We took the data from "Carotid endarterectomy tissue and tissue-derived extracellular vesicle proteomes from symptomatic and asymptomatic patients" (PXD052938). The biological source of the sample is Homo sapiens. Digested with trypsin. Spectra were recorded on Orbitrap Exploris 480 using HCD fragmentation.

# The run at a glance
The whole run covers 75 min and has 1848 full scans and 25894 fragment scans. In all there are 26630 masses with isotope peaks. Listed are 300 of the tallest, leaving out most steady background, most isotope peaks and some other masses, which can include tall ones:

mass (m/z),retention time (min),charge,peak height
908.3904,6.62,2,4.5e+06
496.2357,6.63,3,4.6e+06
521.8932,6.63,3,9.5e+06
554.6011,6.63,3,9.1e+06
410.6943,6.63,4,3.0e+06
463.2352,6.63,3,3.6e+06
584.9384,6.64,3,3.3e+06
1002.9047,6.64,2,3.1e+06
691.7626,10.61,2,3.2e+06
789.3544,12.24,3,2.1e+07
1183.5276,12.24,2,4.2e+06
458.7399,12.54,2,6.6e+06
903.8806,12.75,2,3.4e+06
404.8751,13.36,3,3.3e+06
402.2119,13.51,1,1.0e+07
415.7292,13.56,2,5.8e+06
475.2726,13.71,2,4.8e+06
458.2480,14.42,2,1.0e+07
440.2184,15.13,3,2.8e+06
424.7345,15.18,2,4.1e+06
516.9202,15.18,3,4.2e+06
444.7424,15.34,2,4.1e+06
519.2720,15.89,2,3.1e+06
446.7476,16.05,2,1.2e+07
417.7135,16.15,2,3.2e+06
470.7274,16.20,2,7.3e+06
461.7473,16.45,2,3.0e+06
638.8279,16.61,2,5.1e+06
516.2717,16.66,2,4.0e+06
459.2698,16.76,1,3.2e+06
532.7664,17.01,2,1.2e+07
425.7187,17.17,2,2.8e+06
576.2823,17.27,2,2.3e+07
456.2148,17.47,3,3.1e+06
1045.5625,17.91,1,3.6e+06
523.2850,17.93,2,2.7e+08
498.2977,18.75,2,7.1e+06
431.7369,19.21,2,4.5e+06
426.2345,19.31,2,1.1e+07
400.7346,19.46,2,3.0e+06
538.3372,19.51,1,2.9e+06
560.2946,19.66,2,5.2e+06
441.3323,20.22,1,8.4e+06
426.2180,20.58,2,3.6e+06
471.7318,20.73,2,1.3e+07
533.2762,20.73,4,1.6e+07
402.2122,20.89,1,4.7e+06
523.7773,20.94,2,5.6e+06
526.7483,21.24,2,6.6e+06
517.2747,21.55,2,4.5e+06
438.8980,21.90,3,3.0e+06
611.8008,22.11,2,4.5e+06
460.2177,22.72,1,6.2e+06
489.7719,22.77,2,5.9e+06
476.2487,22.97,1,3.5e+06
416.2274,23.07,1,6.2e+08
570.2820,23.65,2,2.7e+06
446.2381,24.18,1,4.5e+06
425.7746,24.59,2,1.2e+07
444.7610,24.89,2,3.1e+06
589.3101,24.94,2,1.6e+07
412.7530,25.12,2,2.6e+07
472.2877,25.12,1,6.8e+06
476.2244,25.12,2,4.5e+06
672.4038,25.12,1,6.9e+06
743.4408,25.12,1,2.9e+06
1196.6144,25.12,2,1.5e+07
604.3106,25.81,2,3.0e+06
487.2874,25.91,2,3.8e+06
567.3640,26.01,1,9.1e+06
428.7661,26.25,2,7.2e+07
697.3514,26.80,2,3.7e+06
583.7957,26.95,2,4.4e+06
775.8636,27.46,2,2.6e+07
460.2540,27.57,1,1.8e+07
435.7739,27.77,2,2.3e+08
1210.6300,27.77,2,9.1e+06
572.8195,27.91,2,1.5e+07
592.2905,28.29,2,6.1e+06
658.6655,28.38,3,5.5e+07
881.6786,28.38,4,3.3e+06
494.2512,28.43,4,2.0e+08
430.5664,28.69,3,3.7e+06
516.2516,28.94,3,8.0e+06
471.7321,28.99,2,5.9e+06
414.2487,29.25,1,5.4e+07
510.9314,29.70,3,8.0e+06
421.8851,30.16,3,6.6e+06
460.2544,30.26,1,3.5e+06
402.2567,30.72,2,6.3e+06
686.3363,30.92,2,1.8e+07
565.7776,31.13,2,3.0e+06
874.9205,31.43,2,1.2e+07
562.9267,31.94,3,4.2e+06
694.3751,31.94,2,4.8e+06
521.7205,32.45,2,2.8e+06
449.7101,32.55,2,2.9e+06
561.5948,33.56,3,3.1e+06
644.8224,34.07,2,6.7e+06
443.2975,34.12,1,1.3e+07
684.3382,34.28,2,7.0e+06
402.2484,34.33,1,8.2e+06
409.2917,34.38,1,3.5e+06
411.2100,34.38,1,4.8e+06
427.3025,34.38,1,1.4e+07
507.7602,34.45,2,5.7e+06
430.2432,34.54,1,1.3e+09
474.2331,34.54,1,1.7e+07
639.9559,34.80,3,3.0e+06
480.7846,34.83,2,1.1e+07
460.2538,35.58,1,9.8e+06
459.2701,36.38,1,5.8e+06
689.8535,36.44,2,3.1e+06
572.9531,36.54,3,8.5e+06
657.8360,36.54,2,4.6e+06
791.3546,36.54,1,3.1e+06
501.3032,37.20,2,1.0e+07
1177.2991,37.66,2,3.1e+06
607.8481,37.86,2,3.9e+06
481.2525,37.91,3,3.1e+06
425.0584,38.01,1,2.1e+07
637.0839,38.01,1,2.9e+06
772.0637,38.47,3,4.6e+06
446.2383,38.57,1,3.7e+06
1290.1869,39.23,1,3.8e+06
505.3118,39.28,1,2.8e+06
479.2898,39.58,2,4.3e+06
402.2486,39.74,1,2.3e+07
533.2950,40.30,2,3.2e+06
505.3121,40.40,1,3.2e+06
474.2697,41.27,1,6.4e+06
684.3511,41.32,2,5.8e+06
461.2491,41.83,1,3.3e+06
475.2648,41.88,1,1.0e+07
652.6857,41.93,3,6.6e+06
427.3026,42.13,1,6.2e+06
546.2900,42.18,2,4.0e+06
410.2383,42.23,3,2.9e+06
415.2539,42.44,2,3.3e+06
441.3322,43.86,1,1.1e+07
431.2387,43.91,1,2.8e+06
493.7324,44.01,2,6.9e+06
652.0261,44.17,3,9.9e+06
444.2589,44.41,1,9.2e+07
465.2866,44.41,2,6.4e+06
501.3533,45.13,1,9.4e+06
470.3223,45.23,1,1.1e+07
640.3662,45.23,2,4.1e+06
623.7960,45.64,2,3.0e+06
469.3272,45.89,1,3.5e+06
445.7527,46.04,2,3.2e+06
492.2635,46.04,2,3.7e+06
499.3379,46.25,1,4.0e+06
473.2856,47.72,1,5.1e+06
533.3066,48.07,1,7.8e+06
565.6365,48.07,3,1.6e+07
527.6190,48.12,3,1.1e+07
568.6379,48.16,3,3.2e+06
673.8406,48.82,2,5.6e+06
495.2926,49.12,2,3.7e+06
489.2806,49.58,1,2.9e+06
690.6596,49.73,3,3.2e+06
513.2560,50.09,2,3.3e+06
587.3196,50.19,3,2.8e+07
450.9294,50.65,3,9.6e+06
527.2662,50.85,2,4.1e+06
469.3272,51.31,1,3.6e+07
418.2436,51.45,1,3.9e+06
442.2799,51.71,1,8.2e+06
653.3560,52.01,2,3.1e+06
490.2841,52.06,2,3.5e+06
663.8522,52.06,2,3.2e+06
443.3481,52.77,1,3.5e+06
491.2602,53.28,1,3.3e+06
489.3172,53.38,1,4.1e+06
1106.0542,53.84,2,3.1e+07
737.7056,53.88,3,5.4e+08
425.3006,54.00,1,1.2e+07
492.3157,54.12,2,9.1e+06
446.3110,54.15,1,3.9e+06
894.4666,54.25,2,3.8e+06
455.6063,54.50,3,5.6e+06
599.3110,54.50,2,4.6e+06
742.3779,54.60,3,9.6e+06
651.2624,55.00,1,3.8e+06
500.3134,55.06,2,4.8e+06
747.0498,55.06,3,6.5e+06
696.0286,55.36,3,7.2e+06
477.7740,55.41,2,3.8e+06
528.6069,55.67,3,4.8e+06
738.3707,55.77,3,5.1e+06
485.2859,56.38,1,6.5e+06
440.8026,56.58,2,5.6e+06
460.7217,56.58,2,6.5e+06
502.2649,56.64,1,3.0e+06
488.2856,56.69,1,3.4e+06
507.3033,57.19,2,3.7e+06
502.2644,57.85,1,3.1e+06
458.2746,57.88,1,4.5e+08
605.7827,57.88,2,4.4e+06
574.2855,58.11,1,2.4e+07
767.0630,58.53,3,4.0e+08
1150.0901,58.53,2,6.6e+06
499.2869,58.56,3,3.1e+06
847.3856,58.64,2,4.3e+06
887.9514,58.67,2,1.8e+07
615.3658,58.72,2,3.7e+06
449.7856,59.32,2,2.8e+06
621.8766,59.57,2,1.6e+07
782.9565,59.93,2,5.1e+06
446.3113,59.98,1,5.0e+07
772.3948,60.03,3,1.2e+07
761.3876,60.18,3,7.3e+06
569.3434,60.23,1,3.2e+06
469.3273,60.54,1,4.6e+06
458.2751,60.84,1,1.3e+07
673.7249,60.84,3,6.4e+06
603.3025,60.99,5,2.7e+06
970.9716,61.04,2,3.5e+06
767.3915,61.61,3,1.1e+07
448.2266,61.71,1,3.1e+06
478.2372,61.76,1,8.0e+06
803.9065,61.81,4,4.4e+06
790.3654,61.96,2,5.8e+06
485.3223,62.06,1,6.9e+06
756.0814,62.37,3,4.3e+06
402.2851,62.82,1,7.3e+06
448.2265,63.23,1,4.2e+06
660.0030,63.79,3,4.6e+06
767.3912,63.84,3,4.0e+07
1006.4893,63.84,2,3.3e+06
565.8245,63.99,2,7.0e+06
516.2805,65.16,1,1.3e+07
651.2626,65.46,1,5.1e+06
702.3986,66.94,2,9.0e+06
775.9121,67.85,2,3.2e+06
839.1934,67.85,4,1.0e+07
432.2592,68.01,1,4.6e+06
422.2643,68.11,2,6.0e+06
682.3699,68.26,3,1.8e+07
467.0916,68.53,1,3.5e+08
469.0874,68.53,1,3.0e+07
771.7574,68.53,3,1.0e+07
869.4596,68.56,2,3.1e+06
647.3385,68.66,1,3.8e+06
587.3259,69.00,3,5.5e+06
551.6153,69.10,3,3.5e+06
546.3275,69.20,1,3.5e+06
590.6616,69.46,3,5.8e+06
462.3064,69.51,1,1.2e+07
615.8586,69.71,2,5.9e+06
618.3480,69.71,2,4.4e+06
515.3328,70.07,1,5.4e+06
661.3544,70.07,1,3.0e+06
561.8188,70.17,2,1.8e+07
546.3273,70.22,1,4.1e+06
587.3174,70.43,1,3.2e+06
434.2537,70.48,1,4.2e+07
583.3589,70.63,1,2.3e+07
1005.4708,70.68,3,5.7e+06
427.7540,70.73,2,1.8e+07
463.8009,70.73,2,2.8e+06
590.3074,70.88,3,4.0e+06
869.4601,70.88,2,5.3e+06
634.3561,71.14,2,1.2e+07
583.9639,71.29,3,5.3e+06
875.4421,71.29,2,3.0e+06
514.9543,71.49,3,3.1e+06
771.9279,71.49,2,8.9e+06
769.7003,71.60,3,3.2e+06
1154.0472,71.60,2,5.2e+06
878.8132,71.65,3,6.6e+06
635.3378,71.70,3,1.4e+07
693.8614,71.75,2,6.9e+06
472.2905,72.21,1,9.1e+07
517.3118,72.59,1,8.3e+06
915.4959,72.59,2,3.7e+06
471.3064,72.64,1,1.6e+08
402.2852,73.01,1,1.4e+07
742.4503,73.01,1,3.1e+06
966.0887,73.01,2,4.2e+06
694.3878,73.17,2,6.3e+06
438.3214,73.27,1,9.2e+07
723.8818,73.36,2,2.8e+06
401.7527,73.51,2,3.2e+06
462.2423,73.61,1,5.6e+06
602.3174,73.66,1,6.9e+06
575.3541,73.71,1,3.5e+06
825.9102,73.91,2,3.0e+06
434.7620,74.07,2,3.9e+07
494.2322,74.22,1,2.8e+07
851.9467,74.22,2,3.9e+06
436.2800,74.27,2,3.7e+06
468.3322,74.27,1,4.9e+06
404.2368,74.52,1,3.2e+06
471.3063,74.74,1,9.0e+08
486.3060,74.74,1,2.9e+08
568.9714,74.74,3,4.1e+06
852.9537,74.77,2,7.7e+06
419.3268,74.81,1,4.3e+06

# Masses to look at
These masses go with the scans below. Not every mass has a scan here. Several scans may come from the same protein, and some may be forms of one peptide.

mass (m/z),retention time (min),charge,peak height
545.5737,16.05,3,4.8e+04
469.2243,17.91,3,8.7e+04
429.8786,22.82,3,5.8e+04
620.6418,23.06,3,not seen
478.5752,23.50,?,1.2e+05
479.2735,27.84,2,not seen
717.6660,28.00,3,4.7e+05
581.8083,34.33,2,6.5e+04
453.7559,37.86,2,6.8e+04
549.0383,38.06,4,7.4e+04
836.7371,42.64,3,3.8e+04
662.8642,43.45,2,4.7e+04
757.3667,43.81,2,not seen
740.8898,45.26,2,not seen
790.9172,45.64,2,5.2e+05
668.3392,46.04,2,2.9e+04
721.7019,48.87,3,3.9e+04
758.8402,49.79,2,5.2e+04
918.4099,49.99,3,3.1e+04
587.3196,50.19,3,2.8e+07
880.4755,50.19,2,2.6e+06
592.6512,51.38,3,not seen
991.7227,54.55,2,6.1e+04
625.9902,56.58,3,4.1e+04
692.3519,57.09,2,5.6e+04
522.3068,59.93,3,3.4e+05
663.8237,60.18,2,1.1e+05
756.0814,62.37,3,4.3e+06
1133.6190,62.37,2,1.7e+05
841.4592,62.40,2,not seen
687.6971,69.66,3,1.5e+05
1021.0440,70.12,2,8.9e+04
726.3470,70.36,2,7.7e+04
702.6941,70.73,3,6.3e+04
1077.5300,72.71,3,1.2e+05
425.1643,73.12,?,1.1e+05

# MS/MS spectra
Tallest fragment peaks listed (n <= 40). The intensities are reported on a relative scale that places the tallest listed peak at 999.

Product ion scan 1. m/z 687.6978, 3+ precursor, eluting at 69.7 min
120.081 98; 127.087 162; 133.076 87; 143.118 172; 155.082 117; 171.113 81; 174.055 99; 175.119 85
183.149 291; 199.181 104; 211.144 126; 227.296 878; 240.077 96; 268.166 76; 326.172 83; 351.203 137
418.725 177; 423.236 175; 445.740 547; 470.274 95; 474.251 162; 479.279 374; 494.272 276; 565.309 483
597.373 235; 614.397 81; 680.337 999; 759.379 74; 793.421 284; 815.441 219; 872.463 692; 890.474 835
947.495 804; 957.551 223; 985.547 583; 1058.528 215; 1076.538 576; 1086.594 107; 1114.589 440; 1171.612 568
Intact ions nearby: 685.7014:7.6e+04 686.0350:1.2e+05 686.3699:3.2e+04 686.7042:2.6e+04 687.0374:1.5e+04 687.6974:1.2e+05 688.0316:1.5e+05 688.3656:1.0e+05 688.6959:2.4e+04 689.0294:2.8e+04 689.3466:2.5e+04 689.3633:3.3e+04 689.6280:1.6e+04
Assigned peaks: {"175.119": "y1", "1114.589": "y10", "1171.612": "y11", "890.474": "b8", "445.740": "b8++", "947.495": "b9", "474.251": "b9++", "1076.538": "b10", "872.463": "b8-H2O", "1058.528": "b10-H2O", "120.081": "imm. F"}
Best candidate: MEVKAALFGEAAPQVKSER
Assignment confidence: about even, 60%
Competing matches: n/a

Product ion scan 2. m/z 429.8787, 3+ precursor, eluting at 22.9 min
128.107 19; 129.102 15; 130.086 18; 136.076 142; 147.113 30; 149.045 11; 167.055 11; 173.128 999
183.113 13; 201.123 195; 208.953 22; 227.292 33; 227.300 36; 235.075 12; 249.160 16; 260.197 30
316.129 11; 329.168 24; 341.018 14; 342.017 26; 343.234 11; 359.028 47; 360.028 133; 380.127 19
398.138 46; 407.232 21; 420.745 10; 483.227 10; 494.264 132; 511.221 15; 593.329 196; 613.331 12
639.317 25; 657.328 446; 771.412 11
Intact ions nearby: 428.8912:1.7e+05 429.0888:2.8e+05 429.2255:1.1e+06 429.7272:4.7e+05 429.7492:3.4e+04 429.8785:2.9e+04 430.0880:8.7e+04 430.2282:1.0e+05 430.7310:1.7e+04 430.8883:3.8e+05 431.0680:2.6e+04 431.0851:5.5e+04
Assigned peaks: {"147.113": "y1", "613.331": "b5", "129.102": "y1-H2O", "130.086": "y1-NH3", "136.076": "imm. Y"}
Best candidate: VRIDEYDYSK
Assignment confidence: about even, 55%
Competing matches: n/a

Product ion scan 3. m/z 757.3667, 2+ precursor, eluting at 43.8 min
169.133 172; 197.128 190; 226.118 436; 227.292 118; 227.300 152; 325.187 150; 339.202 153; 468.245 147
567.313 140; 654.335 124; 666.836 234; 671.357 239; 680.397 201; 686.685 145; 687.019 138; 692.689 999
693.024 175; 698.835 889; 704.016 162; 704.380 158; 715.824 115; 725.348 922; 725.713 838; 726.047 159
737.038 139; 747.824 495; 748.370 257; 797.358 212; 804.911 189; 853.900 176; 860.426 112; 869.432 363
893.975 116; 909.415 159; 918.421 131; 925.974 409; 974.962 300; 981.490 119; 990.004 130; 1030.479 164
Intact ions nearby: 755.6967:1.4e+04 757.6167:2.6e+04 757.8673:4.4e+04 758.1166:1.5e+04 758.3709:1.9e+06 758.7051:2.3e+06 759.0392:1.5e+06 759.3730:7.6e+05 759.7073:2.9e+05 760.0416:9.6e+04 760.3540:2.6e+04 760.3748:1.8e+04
Assigned peaks: no ion series assigned
Best candidate: not identified

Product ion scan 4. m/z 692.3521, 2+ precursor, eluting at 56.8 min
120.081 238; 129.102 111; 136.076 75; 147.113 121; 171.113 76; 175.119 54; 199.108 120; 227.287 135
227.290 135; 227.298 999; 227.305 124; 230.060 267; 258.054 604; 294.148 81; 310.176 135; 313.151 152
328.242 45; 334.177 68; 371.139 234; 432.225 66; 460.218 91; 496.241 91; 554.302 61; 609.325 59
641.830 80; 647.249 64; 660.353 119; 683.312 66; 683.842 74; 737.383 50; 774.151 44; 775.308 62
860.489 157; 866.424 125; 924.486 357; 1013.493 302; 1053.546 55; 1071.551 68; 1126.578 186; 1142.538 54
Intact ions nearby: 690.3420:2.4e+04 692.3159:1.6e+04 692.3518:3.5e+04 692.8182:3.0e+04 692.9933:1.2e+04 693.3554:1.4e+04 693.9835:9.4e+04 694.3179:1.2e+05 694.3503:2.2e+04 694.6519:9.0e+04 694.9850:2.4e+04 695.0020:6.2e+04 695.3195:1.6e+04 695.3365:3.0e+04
Assigned peaks: {"147.113": "y1", "294.148": "y2", "554.302": "y4", "924.486": "y8", "1071.551": "y9", "641.830": "y11++", "199.108": "b2", "313.151": "b3", "460.218": "b4", "129.102": "y1-H2O", "860.489": "y8-CH4SO", "1053.546": "y9-H2O", "171.113": "a2", "432.225": "a4", "660.353": "p-CH4SO++", "683.842": "p-NH3++", "120.081": "imm. F"}
Best candidate: TPNFPSSVLFM(+15.99)K
Assignment confidence: almost certain, 99%
Competing matches: n/a

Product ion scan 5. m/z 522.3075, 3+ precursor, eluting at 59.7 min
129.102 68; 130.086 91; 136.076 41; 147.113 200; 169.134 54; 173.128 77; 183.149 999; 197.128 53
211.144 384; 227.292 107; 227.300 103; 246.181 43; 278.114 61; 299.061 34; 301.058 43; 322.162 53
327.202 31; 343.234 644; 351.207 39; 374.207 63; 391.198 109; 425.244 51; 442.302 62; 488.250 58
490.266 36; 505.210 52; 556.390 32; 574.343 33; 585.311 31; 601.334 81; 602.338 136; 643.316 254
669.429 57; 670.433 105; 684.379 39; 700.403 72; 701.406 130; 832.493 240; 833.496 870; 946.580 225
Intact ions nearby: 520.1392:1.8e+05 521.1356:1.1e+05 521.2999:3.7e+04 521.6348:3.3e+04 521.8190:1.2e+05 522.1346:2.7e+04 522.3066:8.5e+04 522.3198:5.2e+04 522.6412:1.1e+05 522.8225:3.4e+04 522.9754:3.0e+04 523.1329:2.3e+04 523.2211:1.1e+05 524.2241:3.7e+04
Assigned peaks: {"643.316": "y5", "322.162": "y5++", "173.128": "a2"}
Best candidate: SIVVSPILIPENQR
Assignment confidence: about even, 60%
Competing matches: n/a

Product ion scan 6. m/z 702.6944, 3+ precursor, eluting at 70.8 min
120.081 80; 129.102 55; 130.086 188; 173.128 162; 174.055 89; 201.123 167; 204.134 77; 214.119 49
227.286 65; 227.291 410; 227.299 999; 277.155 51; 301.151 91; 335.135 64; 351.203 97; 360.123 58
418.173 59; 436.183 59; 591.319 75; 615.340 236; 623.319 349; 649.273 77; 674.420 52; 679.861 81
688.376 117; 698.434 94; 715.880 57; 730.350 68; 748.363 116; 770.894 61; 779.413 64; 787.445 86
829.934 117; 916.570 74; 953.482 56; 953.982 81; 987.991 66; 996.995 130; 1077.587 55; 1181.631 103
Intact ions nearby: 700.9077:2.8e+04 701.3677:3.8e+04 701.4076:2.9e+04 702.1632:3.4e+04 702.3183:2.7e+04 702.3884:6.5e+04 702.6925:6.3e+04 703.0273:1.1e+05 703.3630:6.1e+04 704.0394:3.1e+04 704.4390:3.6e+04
Assigned peaks: {"204.134": "y2", "351.203": "y3", "688.376": "y6", "787.445": "y7", "623.319": "y11++", "679.861": "y12++", "779.413": "y14++", "829.934": "y15++", "953.482": "y17++", "996.995": "y18++", "201.123": "b2", "748.363": "b7", "129.102": "y1-H2O", "130.086": "y1-NH3", "1181.631": "y11-CH4SO", "591.319": "y11-CH4SO++", "770.894": "y14-NH3++", "987.991": "y18-H2O++", "730.350": "b7-H2O", "173.128": "a2", "301.151": "TQA internal", "335.135": "SGW(+3.99) internal", "360.123": "PDM(+15.99) internal", "436.183": "SGW(+3.99)T internal", "120.081": "imm. F", "953.982": "y17++ isotope"}
Best candidate: ISGW(+3.99)TQALPDM(+15.99)VVSHLFGK
Assignment confidence: more likely than not, 75%
Competing matches: ISGW(+3.99)TQALP(+15.99)DMVVSHLFGK - less likely, 10%
The site of the modification is ambiguous.

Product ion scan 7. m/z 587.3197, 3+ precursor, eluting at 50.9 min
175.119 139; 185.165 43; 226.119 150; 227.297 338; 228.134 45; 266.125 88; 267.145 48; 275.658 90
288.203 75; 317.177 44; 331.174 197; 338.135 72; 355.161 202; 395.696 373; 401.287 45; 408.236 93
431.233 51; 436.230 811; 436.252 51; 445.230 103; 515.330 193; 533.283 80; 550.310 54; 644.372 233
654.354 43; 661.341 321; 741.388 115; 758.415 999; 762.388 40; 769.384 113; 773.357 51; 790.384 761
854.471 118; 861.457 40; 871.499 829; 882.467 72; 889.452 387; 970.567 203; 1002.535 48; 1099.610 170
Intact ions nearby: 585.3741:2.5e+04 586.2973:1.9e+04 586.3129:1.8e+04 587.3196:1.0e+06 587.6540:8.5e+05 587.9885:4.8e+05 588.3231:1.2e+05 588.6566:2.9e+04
Assigned peaks: {"175.119": "y1", "288.203": "y2", "401.287": "y3", "515.330": "y4", "644.372": "y5", "758.415": "y6", "871.499": "y7", "436.252": "y7++", "970.567": "y8", "1099.610": "y9", "550.310": "y9++", "266.125": "b2", "436.230": "b4", "533.283": "b5", "267.145": "b5++", "661.341": "b6", "331.174": "b6++", "790.384": "b7", "395.696": "b7++", "889.452": "b8", "445.230": "b8++", "1002.535": "b9", "741.388": "y6-NH3", "854.471": "y7-NH3", "654.354": "y11-NH3++", "773.357": "b7-NH3", "408.236": "a4", "762.388": "a7", "861.457": "a8", "226.119": "PQ internal", "228.134": "LN internal", "355.161": "PQE internal"}
Best candidate: HQGLPQEVLNENLLR
Assignment confidence: almost certain, 99%
Competing matches: n/a

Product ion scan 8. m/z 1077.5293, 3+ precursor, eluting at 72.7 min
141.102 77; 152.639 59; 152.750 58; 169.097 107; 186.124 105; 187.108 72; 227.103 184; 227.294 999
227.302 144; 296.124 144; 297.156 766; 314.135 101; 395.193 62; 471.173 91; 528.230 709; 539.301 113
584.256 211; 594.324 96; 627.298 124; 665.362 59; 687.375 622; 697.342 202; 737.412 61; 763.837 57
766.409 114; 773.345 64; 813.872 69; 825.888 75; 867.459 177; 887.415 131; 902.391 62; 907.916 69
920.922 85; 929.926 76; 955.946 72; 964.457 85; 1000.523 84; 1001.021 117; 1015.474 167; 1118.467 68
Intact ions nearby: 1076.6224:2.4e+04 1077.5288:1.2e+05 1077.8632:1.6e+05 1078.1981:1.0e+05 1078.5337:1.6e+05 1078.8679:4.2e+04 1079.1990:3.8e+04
Assigned peaks: {"665.362": "y5", "766.409": "y6", "867.459": "y7", "539.301": "y9++", "687.375": "y12++", "1000.523": "y18++", "584.256": "b5", "697.342": "b6", "887.415": "b7", "1015.474": "b8", "594.324": "y10-H2O++", "296.124": "SEP-H2O internal", "297.156": "PAQ internal", "314.135": "SEP internal", "471.173": "PEDE internal", "528.230": "PESVD internal", "627.298": "PESVDV internal", "1001.021": "y18++ isotope"}
Best candidate: IPEDEIW(+3.99)QSEPESVDVPAQPITTTFLER
Assignment confidence: about even, 40%
Competing matches: n/a

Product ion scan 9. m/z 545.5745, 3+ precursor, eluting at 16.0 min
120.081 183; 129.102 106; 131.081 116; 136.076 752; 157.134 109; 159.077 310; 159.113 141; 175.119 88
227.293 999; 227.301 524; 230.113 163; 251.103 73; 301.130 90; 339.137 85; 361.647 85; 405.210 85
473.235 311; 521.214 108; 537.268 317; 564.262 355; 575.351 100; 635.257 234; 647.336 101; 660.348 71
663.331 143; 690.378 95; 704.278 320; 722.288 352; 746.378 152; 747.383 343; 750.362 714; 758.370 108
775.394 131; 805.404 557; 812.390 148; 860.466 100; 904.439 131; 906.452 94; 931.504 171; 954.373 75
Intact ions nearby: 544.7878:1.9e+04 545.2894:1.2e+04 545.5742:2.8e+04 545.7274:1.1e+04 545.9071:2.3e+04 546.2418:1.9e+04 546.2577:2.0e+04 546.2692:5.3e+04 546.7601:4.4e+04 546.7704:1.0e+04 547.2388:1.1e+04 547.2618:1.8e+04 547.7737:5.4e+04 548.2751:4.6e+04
Assigned peaks: {"564.262": "y5", "663.331": "y6", "750.362": "y7", "301.130": "b2", "521.214": "b4", "635.257": "b5", "722.288": "b6", "361.647": "b6++", "129.102": "y1-H2O", "230.113": "y4-H2O++", "704.278": "b6-H2O", "954.373": "b8-H2O", "136.076": "imm. Y"}
Best candidate: HYGYNSYSVSNSEK
Assignment confidence: almost certain, 99%
Competing matches: n/a
Another precursor seems to contribute: GAGTDDSTLVR (2+), giving y1 175.119, y5 575.351, y6 690.378, y7 805.404, y8 906.452

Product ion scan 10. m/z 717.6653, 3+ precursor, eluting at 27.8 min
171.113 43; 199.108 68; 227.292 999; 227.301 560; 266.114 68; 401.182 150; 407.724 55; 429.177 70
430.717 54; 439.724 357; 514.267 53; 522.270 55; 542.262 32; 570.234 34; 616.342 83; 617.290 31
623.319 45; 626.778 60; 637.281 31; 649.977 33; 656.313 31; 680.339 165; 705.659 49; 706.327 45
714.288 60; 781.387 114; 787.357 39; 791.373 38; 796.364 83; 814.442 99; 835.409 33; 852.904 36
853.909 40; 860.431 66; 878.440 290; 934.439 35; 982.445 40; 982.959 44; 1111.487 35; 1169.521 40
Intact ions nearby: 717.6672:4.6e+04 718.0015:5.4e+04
Assigned peaks: {"522.270": "y4", "623.319": "y5", "680.339": "y6", "781.387": "y7", "878.440": "y8", "439.724": "y8++", "796.364": "y15++", "852.904": "y16++", "934.439": "y17++", "982.959": "y18++", "617.290": "b6", "637.281": "b12++", "616.342": "y6-CH4SO", "814.442": "y8-CH4SO", "860.431": "y8-H2O", "407.724": "y8-CH4SO++", "430.717": "y8-H2O++", "787.357": "y15-H2O++", "266.114": "b3-H2O", "429.177": "b4-H2O", "542.262": "b5-H2O", "835.409": "b8-H2O", "982.445": "b9-H2O", "1111.487": "b10-H2O", "171.113": "IG internal", "199.108": "PT internal"}
Best candidate: EGPYIGHVM(+15.99)EGSPTGTTVM(+15.99)R
Assignment confidence: almost certain, 99%
Competing matches: n/a

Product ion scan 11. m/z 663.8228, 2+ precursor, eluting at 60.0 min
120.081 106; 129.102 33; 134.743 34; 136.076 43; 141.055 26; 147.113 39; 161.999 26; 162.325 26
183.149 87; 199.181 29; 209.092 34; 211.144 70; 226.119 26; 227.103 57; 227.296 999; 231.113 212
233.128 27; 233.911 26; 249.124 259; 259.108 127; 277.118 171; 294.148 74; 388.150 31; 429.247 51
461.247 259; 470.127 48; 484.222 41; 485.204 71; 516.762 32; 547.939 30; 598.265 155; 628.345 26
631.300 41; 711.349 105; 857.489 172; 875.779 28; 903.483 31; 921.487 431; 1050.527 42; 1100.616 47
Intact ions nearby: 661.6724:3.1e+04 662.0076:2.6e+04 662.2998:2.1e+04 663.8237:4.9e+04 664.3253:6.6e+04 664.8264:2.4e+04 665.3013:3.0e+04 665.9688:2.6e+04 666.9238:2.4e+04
Assigned peaks: {"147.113": "y1", "294.148": "y2", "484.222": "y3", "598.265": "y4", "711.349": "y5", "921.487": "y7", "461.247": "y7++", "1050.527": "y8", "277.118": "b2", "129.102": "y1-H2O", "857.489": "y7-CH4SO", "429.247": "y7-CH4SO++", "516.762": "y8-H2O++", "259.108": "b2-H2O", "388.150": "b3-H2O", "485.204": "b4-H2O", "249.124": "a2", "183.149": "PL-CO internal", "209.092": "EP-H2O internal", "211.144": "PL internal", "227.103": "EP internal", "628.345": "PLLNW(+3.99) internal", "120.081": "imm. F"}
Best candidate: EFEPLLNW(+3.99)M(+15.99)K
Assignment confidence: highly likely, 90%
Competing matches: n/a

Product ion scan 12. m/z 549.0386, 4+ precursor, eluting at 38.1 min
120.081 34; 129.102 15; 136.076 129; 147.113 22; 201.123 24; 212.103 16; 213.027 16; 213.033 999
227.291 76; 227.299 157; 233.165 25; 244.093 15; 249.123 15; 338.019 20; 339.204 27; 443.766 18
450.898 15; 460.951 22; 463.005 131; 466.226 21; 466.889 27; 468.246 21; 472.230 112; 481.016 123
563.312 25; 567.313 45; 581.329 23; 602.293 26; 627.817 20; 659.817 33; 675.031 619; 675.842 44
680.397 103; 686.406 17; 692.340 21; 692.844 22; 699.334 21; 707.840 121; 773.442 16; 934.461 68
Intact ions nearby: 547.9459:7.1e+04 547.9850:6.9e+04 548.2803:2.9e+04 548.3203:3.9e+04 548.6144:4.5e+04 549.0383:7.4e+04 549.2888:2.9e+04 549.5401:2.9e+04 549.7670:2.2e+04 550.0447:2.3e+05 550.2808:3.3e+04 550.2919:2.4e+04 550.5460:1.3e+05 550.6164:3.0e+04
Assigned peaks: {"147.113": "y1", "602.293": "y10++", "707.840": "y12++", "472.230": "y12+++", "567.313": "b5", "680.397": "b6", "129.102": "y1-H2O", "675.842": "y12-CH4SO++", "699.334": "y12-NH3++"}
Best candidate: VPQLEIVPNSAEERLHSM(+15.99)K
Assignment confidence: highly likely, 90%
Competing matches: n/a

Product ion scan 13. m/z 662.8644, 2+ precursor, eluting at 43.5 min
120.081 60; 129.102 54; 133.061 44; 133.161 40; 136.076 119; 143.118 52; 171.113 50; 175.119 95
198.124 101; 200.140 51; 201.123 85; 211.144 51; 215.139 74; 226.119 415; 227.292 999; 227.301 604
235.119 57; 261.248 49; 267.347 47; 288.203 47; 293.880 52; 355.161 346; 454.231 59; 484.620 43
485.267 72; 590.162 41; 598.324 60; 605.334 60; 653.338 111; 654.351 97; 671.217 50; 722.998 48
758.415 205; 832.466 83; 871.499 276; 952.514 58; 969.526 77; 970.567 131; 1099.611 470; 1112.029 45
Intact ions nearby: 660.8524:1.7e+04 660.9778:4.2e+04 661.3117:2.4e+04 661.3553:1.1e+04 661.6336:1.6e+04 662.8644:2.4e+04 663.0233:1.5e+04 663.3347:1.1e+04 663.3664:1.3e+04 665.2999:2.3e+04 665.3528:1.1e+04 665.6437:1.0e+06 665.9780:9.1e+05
Compared with scan 7, this peptide measures about 435.22 Da lighter. Recurring here: scan 7's y1, y2, y6, y7, y8 and y9. Shifted by that mass: scan 7's b6 to 226.119 (b2 here), b7 to 355.161 (b3 here), b8 to 454.231 (b4 here).
Assigned peaks: {"175.119": "y1", "288.203": "y2", "758.415": "y6", "871.499": "y7", "970.567": "y8", "1099.611": "y9", "226.119": "b2", "355.161": "b3", "454.231": "b4", "605.334": "y10-H2O++", "198.124": "a2", "654.351": "p-NH3++"}
Best candidate: PQEVLNENLLR
Assignment confidence: almost certain, 99%
Competing matches: n/a

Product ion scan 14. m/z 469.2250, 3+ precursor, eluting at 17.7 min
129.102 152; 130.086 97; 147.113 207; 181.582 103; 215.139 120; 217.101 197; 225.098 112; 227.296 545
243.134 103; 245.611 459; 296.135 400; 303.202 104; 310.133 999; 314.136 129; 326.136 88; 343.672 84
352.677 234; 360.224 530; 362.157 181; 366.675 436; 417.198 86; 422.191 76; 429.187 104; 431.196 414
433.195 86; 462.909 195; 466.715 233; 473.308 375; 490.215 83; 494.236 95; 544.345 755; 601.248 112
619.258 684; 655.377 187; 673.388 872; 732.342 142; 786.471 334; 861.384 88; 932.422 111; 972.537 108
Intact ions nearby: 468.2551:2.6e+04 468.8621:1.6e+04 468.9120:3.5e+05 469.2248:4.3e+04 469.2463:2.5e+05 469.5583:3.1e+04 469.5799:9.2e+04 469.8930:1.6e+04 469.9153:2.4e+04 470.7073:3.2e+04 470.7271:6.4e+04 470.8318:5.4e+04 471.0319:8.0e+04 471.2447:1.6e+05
Assigned peaks: no ion series assigned
Best candidate: no reliable match

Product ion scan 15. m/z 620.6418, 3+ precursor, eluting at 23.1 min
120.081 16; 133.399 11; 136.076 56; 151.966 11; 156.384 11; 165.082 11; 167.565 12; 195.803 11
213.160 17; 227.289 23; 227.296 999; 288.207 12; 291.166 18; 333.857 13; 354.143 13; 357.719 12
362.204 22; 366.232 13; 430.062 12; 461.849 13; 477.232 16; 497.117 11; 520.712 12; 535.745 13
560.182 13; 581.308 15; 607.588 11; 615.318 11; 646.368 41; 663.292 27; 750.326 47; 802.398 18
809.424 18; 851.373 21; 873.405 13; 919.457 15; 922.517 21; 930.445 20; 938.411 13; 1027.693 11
Assigned peaks: {"291.166": "y3", "362.204": "y4", "477.232": "y5", "663.292": "y7", "750.326": "y8", "851.373": "y9", "938.411": "y10", "646.368": "b6", "922.517": "b8", "136.076": "imm. Y"}
Best candidate: IPAHQVLYSTSGEN(+0.98)ASGK
Assignment confidence: highly likely, 90%
Competing matches: n/a

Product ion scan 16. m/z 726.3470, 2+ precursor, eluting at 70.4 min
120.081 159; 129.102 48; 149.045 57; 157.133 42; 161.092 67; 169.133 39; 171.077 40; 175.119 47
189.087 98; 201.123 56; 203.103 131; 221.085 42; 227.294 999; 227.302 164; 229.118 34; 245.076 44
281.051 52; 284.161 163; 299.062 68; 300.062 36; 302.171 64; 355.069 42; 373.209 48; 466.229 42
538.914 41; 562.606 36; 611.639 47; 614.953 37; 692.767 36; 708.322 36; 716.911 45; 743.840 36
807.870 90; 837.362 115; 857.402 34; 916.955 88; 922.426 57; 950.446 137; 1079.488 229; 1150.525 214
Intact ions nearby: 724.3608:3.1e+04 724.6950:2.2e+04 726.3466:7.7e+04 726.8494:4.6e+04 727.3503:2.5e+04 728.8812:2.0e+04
Assigned peaks: {"708.322": "y5", "837.362": "y6", "950.446": "y7", "1079.488": "y8", "1150.525": "y9", "189.087": "b2", "302.171": "b3", "373.209": "b4", "129.102": "y1-H2O", "171.077": "b2-H2O", "284.161": "b3-H2O", "161.092": "a2"}
Best candidate: STLAEIEDW(+31.99)LDK
Assignment confidence: highly likely, 85%
Competing matches: n/a

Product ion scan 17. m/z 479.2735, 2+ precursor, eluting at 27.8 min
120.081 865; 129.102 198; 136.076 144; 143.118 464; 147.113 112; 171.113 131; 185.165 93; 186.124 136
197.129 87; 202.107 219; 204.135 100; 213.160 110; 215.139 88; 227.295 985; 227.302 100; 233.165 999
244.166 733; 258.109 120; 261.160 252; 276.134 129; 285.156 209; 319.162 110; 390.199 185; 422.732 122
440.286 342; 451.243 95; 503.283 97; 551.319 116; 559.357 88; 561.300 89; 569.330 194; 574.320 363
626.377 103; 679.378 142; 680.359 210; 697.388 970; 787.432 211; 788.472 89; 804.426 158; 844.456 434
Assigned peaks: {"147.113": "y1", "244.166": "y2", "440.286": "y4", "569.330": "y5", "697.388": "y6", "844.456": "y7", "422.732": "y7++", "261.160": "b2", "129.102": "y1-H2O", "551.319": "y5-H2O", "679.378": "y6-H2O", "680.359": "y6-NH3", "233.165": "a2", "197.129": "PV internal", "258.109": "QE internal", "276.134": "FQ internal", "120.081": "imm. F"}
Best candidate: LFQEPVPK
Assignment confidence: almost certain, 99%
Competing matches: n/a

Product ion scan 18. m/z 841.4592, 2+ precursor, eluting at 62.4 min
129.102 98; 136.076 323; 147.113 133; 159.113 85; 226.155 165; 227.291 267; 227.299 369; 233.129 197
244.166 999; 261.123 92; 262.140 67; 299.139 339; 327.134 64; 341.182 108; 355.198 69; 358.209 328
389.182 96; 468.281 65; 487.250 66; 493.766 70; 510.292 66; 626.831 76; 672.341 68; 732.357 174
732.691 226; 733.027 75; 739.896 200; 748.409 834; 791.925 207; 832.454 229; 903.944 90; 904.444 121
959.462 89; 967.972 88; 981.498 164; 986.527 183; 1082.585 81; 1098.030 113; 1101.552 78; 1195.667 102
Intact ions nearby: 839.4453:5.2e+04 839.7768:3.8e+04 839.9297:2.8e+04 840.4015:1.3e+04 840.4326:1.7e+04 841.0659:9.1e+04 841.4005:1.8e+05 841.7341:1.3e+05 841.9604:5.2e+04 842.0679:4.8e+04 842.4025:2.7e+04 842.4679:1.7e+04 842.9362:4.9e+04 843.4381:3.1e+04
Assigned peaks: {"147.113": "y1", "244.166": "y2", "358.209": "y3", "487.250": "y4", "986.527": "y8", "493.766": "y8++", "1101.552": "y9", "748.409": "y13++", "791.925": "y14++", "355.198": "b4", "468.281": "b5", "1082.585": "b10", "1195.667": "b11", "129.102": "y1-H2O", "226.155": "y2-H2O", "341.182": "y3-NH3", "739.896": "y13-NH3++", "159.113": "a2", "832.454": "p-H2O++", "510.292": "PALLD internal"}
Best candidate: VSPALLDRETLENPK
Assignment confidence: almost certain, 99%
Competing matches: n/a

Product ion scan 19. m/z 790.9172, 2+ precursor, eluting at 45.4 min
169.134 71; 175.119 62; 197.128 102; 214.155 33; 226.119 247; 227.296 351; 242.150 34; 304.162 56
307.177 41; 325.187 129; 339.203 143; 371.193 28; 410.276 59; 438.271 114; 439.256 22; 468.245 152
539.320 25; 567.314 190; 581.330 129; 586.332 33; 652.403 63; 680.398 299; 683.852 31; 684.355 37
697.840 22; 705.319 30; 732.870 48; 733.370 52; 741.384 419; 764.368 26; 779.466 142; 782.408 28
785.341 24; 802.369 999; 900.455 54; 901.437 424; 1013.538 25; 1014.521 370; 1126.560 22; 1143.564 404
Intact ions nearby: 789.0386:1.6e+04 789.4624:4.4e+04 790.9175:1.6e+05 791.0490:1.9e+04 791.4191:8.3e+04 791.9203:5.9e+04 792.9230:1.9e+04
Assigned peaks: {"175.119": "y1", "304.162": "y2", "705.319": "y6", "802.369": "y7", "901.437": "y8", "1014.521": "y9", "1143.564": "y10", "741.384": "y13++", "197.128": "b2", "325.187": "b3", "438.271": "b4", "567.314": "b5", "680.398": "b6", "779.466": "b7", "785.341": "y7-NH3", "683.852": "y12-H2O++", "732.870": "y13-NH3++", "307.177": "b3-H2O", "169.134": "a2", "410.276": "a4", "539.320": "a5", "652.403": "a6", "782.408": "p-NH3++", "214.155": "QL-CO internal", "226.119": "PQ internal", "242.150": "QL internal", "339.203": "PQL internal", "371.193": "QLE internal", "439.256": "EIVP internal", "468.245": "PQLE internal", "581.330": "PQLEI internal", "684.355": "y12-H2O++ isotope", "733.370": "y13-NH3++ isotope"}
Best candidate: VPQLEIVPNSAEER
Assignment confidence: almost certain, 99%
Competing matches: n/a

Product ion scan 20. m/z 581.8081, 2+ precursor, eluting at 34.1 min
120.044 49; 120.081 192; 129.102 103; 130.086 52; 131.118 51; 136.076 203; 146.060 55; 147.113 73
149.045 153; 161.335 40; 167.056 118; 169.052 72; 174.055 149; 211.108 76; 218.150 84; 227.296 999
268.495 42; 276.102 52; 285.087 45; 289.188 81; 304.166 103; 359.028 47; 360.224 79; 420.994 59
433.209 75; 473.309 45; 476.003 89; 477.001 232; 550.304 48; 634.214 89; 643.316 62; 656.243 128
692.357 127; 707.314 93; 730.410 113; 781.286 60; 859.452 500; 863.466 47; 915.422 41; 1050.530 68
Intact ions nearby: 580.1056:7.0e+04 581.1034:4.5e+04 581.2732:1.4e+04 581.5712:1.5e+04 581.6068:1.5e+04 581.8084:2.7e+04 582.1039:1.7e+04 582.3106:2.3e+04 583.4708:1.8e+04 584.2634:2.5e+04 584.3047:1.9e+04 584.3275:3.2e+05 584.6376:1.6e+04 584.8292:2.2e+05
Assigned peaks: {"147.113": "y1", "218.150": "y2", "289.188": "y3", "360.224": "y4", "473.309": "y5", "730.410": "y7", "859.452": "y8", "304.166": "b2", "433.209": "b3", "129.102": "y1-H2O", "130.086": "y1-NH3"}
Best candidate: LW(+3.99)EEQLAAAK
Assignment confidence: highly likely, 90%
Competing matches: n/a

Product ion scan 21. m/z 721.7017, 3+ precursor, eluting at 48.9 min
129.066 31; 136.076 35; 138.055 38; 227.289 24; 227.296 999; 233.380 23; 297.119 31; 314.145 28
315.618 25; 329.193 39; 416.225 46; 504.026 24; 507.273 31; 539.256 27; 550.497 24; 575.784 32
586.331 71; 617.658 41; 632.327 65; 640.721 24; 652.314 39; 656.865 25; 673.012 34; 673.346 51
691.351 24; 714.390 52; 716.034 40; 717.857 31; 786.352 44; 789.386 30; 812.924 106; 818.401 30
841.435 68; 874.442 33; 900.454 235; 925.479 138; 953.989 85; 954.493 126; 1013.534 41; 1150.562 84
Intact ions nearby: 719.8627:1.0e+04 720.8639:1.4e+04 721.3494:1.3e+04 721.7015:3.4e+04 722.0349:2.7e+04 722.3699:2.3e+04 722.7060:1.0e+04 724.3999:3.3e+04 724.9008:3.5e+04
Assigned peaks: no ion series assigned
Best candidate: unknown

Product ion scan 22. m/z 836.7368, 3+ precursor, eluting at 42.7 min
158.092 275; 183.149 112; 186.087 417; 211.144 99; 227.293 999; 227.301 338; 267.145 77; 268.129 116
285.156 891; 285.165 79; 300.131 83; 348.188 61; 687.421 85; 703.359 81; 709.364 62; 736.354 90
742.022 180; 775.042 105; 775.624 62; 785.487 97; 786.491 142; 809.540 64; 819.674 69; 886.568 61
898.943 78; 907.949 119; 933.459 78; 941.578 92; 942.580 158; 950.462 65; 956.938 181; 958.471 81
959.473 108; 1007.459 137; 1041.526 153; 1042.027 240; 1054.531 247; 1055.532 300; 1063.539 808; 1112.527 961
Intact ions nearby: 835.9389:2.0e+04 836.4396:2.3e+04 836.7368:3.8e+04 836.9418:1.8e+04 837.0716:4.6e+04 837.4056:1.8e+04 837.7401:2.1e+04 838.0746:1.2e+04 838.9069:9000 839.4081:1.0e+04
Assigned peaks: {"348.188": "y3", "956.938": "y16++", "1007.459": "y17++", "1112.527": "y19++", "742.022": "y19+++", "775.042": "y20+++", "186.087": "b2", "285.156": "b3", "907.949": "y16-H3PO4++", "958.471": "y17-H3PO4++", "1063.539": "y19-H3PO4++", "267.145": "b3-H2O", "268.129": "b3-NH3", "158.092": "a2", "183.149": "PI-CO internal", "211.144": "PI internal"}
Best candidate: NAVPITPTLNREQLS(+79.97)TSEENSK
Assignment confidence: less likely, 35%
Competing matches: NAVPITPTLNREQLSTS(+79.97)EENSK - less likely, 15%
The site of the modification is ambiguous.

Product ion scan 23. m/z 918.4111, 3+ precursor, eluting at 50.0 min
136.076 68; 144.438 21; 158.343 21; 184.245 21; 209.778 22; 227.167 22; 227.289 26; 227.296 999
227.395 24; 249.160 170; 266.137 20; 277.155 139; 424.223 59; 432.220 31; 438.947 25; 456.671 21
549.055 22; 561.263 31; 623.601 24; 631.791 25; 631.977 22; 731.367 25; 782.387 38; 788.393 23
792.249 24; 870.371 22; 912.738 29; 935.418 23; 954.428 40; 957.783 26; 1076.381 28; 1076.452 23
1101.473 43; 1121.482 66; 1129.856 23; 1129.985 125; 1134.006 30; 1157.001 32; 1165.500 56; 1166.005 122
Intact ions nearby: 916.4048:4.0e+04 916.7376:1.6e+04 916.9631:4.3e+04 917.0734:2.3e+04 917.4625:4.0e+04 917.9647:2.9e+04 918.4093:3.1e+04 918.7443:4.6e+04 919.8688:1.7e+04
Assigned peaks: {"432.220": "y4", "561.263": "y5", "731.367": "y7", "788.393": "y8", "1101.473": "y20++", "1129.985": "y21++", "1165.500": "y22++", "277.155": "b2", "424.223": "b3", "1121.482": "y21-NH3++", "1157.001": "y22-NH3++", "249.160": "a2", "912.738": "p-NH3+++", "136.076": "imm. Y", "1166.005": "y22++ isotope"}
Best candidate: IYFAGTETATHW(+3.99)SGYM(+15.99)EGAVEAGER
Assignment confidence: less likely, 30%
Competing matches: n/a

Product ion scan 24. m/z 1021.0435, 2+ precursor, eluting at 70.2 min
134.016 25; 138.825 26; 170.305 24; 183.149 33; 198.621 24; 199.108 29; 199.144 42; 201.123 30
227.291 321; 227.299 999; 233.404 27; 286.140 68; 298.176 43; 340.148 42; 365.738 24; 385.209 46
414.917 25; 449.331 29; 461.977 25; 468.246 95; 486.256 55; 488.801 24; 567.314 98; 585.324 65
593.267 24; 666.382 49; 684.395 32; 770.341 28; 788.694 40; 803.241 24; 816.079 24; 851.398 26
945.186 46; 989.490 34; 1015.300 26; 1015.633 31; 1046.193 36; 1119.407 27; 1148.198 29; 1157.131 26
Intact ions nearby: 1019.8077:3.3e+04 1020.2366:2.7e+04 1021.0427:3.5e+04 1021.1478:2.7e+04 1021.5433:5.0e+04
Assigned peaks: {"989.490": "y8", "286.140": "b3", "385.209": "b4", "486.256": "b5", "585.324": "b6", "684.395": "b7", "468.246": "b5-H2O", "567.314": "b6-H2O", "666.382": "b7-H2O"}
Best candidate: GDIVTVVSPALLDRETLEN
Assignment confidence: highly likely, 90%
Competing matches: n/a

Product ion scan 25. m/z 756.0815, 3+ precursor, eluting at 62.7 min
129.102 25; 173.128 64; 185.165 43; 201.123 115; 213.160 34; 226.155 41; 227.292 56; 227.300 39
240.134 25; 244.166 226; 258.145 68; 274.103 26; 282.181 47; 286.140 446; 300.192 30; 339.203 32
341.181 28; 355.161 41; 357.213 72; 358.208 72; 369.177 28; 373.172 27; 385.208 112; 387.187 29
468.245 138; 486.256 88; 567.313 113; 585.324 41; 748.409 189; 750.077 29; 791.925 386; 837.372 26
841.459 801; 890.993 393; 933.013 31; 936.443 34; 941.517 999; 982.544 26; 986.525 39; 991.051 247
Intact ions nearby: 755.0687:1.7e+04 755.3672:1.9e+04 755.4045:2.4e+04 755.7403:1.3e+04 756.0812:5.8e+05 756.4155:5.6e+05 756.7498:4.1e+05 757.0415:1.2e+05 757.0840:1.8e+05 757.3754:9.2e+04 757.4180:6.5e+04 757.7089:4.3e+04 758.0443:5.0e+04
Against scan 24, this peptide measures about 225.15 Da heavier. Recurring here: scan 24's b3, b4, b5 and b6.
Assigned peaks: {"244.166": "y2", "358.208": "y3", "986.525": "y8", "748.409": "y13++", "791.925": "y14++", "841.459": "y15++", "890.993": "y16++", "941.517": "y17++", "991.051": "y18++", "286.140": "b3", "385.208": "b4", "486.256": "b5", "585.324": "b6", "129.102": "y1-H2O", "226.155": "y2-H2O", "341.181": "y3-NH3", "933.013": "y17-NH3++", "982.544": "y18-NH3++", "468.245": "b5-H2O", "567.313": "b6-H2O", "258.145": "a3", "357.213": "a4", "750.077": "p-H2O+++", "173.128": "VT-CO internal", "185.165": "IV-CO internal", "201.123": "VT internal", "213.160": "IV internal", "282.181": "PAL internal", "300.192": "VTV internal"}
Best candidate: GDIVTVVSPALLDRETLENPK
Assignment confidence: highly likely, 90%
Competing matches: n/a

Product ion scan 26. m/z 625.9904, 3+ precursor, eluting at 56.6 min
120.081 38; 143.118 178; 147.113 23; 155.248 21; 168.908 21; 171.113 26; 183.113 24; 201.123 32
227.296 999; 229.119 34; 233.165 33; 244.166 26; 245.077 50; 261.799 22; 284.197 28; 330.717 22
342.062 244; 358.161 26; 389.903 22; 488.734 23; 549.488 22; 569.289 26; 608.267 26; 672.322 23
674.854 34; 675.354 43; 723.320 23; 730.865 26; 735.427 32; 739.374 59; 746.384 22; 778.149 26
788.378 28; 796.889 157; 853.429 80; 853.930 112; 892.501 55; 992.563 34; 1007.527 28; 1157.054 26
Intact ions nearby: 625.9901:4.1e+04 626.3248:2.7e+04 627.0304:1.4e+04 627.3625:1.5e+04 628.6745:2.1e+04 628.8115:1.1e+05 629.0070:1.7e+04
Assigned peaks: {"147.113": "y1", "892.501": "y7", "1007.527": "y8", "674.854": "y11++", "739.374": "y12++", "796.889": "y13++", "853.429": "y14++", "569.289": "y14+++", "171.113": "b2", "284.197": "b3", "730.865": "y12-NH3++", "788.378": "y13-NH3++", "143.118": "a2", "358.161": "IDE internal", "120.081": "imm. F", "675.354": "y11++ isotope", "853.930": "y14++ isotope"}
Best candidate: GLIDEVNQDFTNRINK
Assignment confidence: highly likely, 90%
Competing matches: n/a

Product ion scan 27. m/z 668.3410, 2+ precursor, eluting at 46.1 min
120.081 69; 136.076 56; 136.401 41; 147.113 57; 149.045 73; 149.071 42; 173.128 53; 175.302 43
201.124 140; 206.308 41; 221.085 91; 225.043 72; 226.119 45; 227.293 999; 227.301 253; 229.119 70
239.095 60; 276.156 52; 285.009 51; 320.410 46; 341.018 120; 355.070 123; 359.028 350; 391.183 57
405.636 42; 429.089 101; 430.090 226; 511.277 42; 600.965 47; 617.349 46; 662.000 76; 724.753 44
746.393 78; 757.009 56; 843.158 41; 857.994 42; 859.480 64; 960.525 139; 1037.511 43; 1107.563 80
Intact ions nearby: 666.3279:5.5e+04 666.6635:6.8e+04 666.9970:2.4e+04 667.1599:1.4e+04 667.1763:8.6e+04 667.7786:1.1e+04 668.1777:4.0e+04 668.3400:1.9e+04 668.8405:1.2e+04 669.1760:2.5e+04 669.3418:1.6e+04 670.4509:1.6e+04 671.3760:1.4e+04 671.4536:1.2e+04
Assigned peaks: {"147.113": "y1", "276.156": "y2", "391.183": "y3", "617.349": "y5", "746.393": "y6", "859.480": "y7", "960.525": "y8", "1107.563": "y9", "229.119": "b2", "201.124": "a2"}
Best candidate: VEM(+15.99)TLEILN(+0.98)EK
Assignment confidence: almost certain, 99%
Competing matches: n/a

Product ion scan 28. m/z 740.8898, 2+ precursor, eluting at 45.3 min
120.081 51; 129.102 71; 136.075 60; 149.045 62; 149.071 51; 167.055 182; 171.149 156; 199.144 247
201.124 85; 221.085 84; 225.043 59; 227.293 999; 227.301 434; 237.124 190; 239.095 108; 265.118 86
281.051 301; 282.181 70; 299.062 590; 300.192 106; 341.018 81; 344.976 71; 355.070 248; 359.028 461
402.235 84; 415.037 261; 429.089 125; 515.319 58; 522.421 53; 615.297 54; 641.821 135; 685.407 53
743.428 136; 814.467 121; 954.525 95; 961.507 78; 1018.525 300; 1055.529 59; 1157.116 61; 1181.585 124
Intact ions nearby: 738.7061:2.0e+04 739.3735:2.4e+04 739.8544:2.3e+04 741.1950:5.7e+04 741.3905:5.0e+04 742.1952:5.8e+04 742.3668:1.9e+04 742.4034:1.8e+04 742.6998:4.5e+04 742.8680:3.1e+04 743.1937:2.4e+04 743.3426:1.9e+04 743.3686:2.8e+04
Assigned peaks: {"402.235": "y4", "515.319": "y5", "743.428": "y7", "814.467": "y8", "961.507": "y9", "1018.525": "y10", "1181.585": "y11", "641.821": "y12++", "199.144": "b2", "300.192": "b3", "129.102": "y1-H2O", "954.525": "y10-CH4SO", "282.181": "b3-H2O", "171.149": "a2", "136.075": "imm. Y"}
Best candidate: VVTYGM(+15.99)AN(+0.98)LLTGPK
Assignment confidence: highly likely, 95%
Competing matches: n/a

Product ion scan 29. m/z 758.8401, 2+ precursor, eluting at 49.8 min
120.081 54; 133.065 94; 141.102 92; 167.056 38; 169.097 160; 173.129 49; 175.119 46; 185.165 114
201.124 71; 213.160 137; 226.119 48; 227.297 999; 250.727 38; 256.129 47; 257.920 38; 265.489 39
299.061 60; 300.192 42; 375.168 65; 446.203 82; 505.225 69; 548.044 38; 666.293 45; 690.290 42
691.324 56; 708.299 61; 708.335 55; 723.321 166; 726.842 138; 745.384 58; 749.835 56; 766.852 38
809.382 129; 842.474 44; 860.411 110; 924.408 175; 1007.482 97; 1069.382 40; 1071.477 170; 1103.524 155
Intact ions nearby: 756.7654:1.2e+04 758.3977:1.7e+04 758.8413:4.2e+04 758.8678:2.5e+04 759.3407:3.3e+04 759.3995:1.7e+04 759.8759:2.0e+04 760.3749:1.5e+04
Assigned peaks: {"175.119": "y1", "708.335": "y6", "809.382": "y7", "924.408": "y8", "1071.477": "y9", "723.321": "y12++", "169.097": "b2", "256.129": "b3", "446.203": "b4", "708.299": "b6", "745.384": "y7-CH4SO", "860.411": "y8-CH4SO", "1007.482": "y9-CH4SO", "691.324": "y12-CH4SO++", "690.290": "b6-H2O", "141.102": "a2", "726.842": "p-CH4SO++", "749.835": "p-H2O++", "375.168": "PSW(+3.99) internal", "120.081": "imm. F"}
Best candidate: APSW(+3.99)FDTGLSEM(+15.99)R
Assignment confidence: highly likely, 90%
Competing matches: n/a

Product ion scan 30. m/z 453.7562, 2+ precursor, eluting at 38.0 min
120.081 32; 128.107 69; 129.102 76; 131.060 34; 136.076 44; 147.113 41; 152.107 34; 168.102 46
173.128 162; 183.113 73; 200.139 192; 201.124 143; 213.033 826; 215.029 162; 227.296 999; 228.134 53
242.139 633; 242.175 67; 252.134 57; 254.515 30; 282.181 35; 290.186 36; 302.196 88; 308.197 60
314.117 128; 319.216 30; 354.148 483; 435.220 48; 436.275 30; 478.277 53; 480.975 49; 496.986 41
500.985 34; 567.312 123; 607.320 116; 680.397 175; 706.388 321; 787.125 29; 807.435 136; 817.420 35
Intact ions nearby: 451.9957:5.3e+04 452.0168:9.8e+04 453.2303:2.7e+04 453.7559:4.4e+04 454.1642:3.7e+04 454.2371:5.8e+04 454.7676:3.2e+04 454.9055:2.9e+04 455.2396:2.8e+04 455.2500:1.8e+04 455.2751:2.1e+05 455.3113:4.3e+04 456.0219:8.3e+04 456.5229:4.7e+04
Assigned peaks: {"478.277": "y3", "607.320": "y4", "706.388": "y5", "807.435": "y6", "201.124": "b2", "183.113": "b2-H2O", "282.181": "b3-H2O", "173.128": "a2"}
Best candidate: VTVEW(+3.99)LR
Assignment confidence: highly likely, 85%
Competing matches: n/a

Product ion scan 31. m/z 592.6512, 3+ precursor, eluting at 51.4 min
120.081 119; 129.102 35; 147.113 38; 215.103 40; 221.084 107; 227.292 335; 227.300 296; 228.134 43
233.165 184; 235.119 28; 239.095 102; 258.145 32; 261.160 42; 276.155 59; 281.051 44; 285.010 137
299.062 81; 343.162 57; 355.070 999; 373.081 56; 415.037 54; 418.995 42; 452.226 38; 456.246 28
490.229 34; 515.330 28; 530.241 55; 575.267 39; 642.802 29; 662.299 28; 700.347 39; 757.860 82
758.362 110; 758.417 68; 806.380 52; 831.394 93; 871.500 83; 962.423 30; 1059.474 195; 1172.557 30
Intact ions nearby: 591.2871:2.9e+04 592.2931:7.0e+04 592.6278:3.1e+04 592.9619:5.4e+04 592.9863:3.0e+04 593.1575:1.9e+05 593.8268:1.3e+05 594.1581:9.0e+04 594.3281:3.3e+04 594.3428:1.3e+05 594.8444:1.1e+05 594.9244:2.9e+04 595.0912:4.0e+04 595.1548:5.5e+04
Assigned peaks: {"515.330": "y4", "758.417": "y6", "871.500": "y7", "452.226": "b4", "806.380": "b7"}
Best candidate: H(+15.99)QGLPQEVLNENLLR
Assignment confidence: less likely, 25%
Competing matches: HQGLP(+15.99)QEVLNENLLR - less likely, 15%
The site of the modification is ambiguous.

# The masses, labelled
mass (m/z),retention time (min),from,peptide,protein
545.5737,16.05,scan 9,HYGYNSYSVSNSEK,CTSB
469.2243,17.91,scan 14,unknown,-
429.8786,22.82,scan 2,VRIDEYDYSK (uncertain),"SDHA, if the peptide is right"
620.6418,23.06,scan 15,IPAHQVLYSTSGEN(+0.98)ASGK,MYOF
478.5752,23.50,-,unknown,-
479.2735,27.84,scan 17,LFQEPVPK,LEFTY2 (or a close relative)
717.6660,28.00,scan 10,EGPYIGHVM(+15.99)EGSPTGTTVM(+15.99)R,CDH13
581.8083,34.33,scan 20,LW(+3.99)EEQLAAAK,PRKCSH
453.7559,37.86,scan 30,VTVEW(+3.99)LR,LEFTY2 (or a close relative)
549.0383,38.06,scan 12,VPQLEIVPNSAEERLHSM(+15.99)K,"CSN1S1 of Bos taurus, a contaminant"
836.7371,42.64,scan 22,NAVPITPTLNREQLS(+79.97)TSEENSK (only a guess),"CSN1S2 of Bos taurus, a contaminant, if the peptide is right"
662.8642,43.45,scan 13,PQEVLNENLLR,"CSN1S1 of Bos taurus, a contaminant"
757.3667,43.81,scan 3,unknown,-
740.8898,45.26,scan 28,VVTYGM(+15.99)AN(+0.98)LLTGPK,VAT1
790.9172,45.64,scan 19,VPQLEIVPNSAEER,"CSN1S1 of Bos taurus, a contaminant"
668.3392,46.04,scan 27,VEM(+15.99)TLEILN(+0.98)EK,MYOF
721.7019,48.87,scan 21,unknown,-
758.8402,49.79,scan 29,APSW(+3.99)FDTGLSEM(+15.99)R,CRYAB
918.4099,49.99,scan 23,IYFAGTETATHW(+3.99)SGYM(+15.99)EGAVEAGER (only a guess),"MAOB, if the peptide is right"
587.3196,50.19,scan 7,HQGLPQEVLNENLLR,"CSN1S1 of Bos taurus, a contaminant"
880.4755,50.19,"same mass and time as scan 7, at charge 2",HQGLPQEVLNENLLR,"CSN1S1 of Bos taurus, a contaminant"
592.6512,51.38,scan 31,H(+15.99)QGLPQEVLNENLLR (only a guess),"CSN1S1 of Bos taurus, a contaminant, if the peptide is right"
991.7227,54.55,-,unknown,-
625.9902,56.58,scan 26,GLIDEVNQDFTNRINK,FGA
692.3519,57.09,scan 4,TPNFPSSVLFM(+15.99)K,MYOF
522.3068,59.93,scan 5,SIVVSPILIPENQR (uncertain),"CDH13, if the peptide is right"
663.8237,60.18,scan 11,EFEPLLNW(+3.99)M(+15.99)K,HSP90B1
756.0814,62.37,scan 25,GDIVTVVSPALLDRETLENPK,CDH13
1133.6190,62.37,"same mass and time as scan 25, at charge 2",GDIVTVVSPALLDRETLENPK,CDH13
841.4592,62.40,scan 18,VSPALLDRETLENPK,CDH13
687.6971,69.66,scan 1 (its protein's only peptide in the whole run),MEVKAALFGEAAPQVKSER (uncertain),"CCDC120, if the peptide is right (rests on one peptide)"
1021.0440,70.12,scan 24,GDIVTVVSPALLDRETLEN,CDH13
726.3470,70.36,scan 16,STLAEIEDW(+31.99)LDK,MYOF
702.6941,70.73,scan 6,ISGW(+3.99)TQALPDM(+15.99)VVSHLFGK (site uncertain),NDRG1
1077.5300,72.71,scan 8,IPEDEIW(+3.99)QSEPESVDVPAQPITTTFLER (only a guess),"MAOB, if the peptide is right"
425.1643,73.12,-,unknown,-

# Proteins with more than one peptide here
- Scans 4, 15, 16 and 27: 4 peptides of Myoferlin (MYOF, Q9NZM1). These scans cover residues 749-760, 791-808, 1349-1360 and 1966-1976 of its 2061 residues.
- Scans 7, 12, 13 and 19: 4 peptides of Alpha-S1-casein (CSN1S1, P02662, Bos taurus), a common contaminant. These scans cover residues 23-37 and 121-139 of its 214 residues. Scan 31 may belong here too.
- Scans 10, 18, 24 and 25: 4 peptides of Cadherin-13 (CDH13, P55290). These scans cover residues 247-266 and 306-326 of its 713 residues. Scan 5 may belong here too.
- Scans 17 and 30: 2 peptides of Left-right determination factor 2 (LEFTY2, O00292). These scans cover residues 120-127 and 145-151 of its 366 residues. Each could also come from a close relative.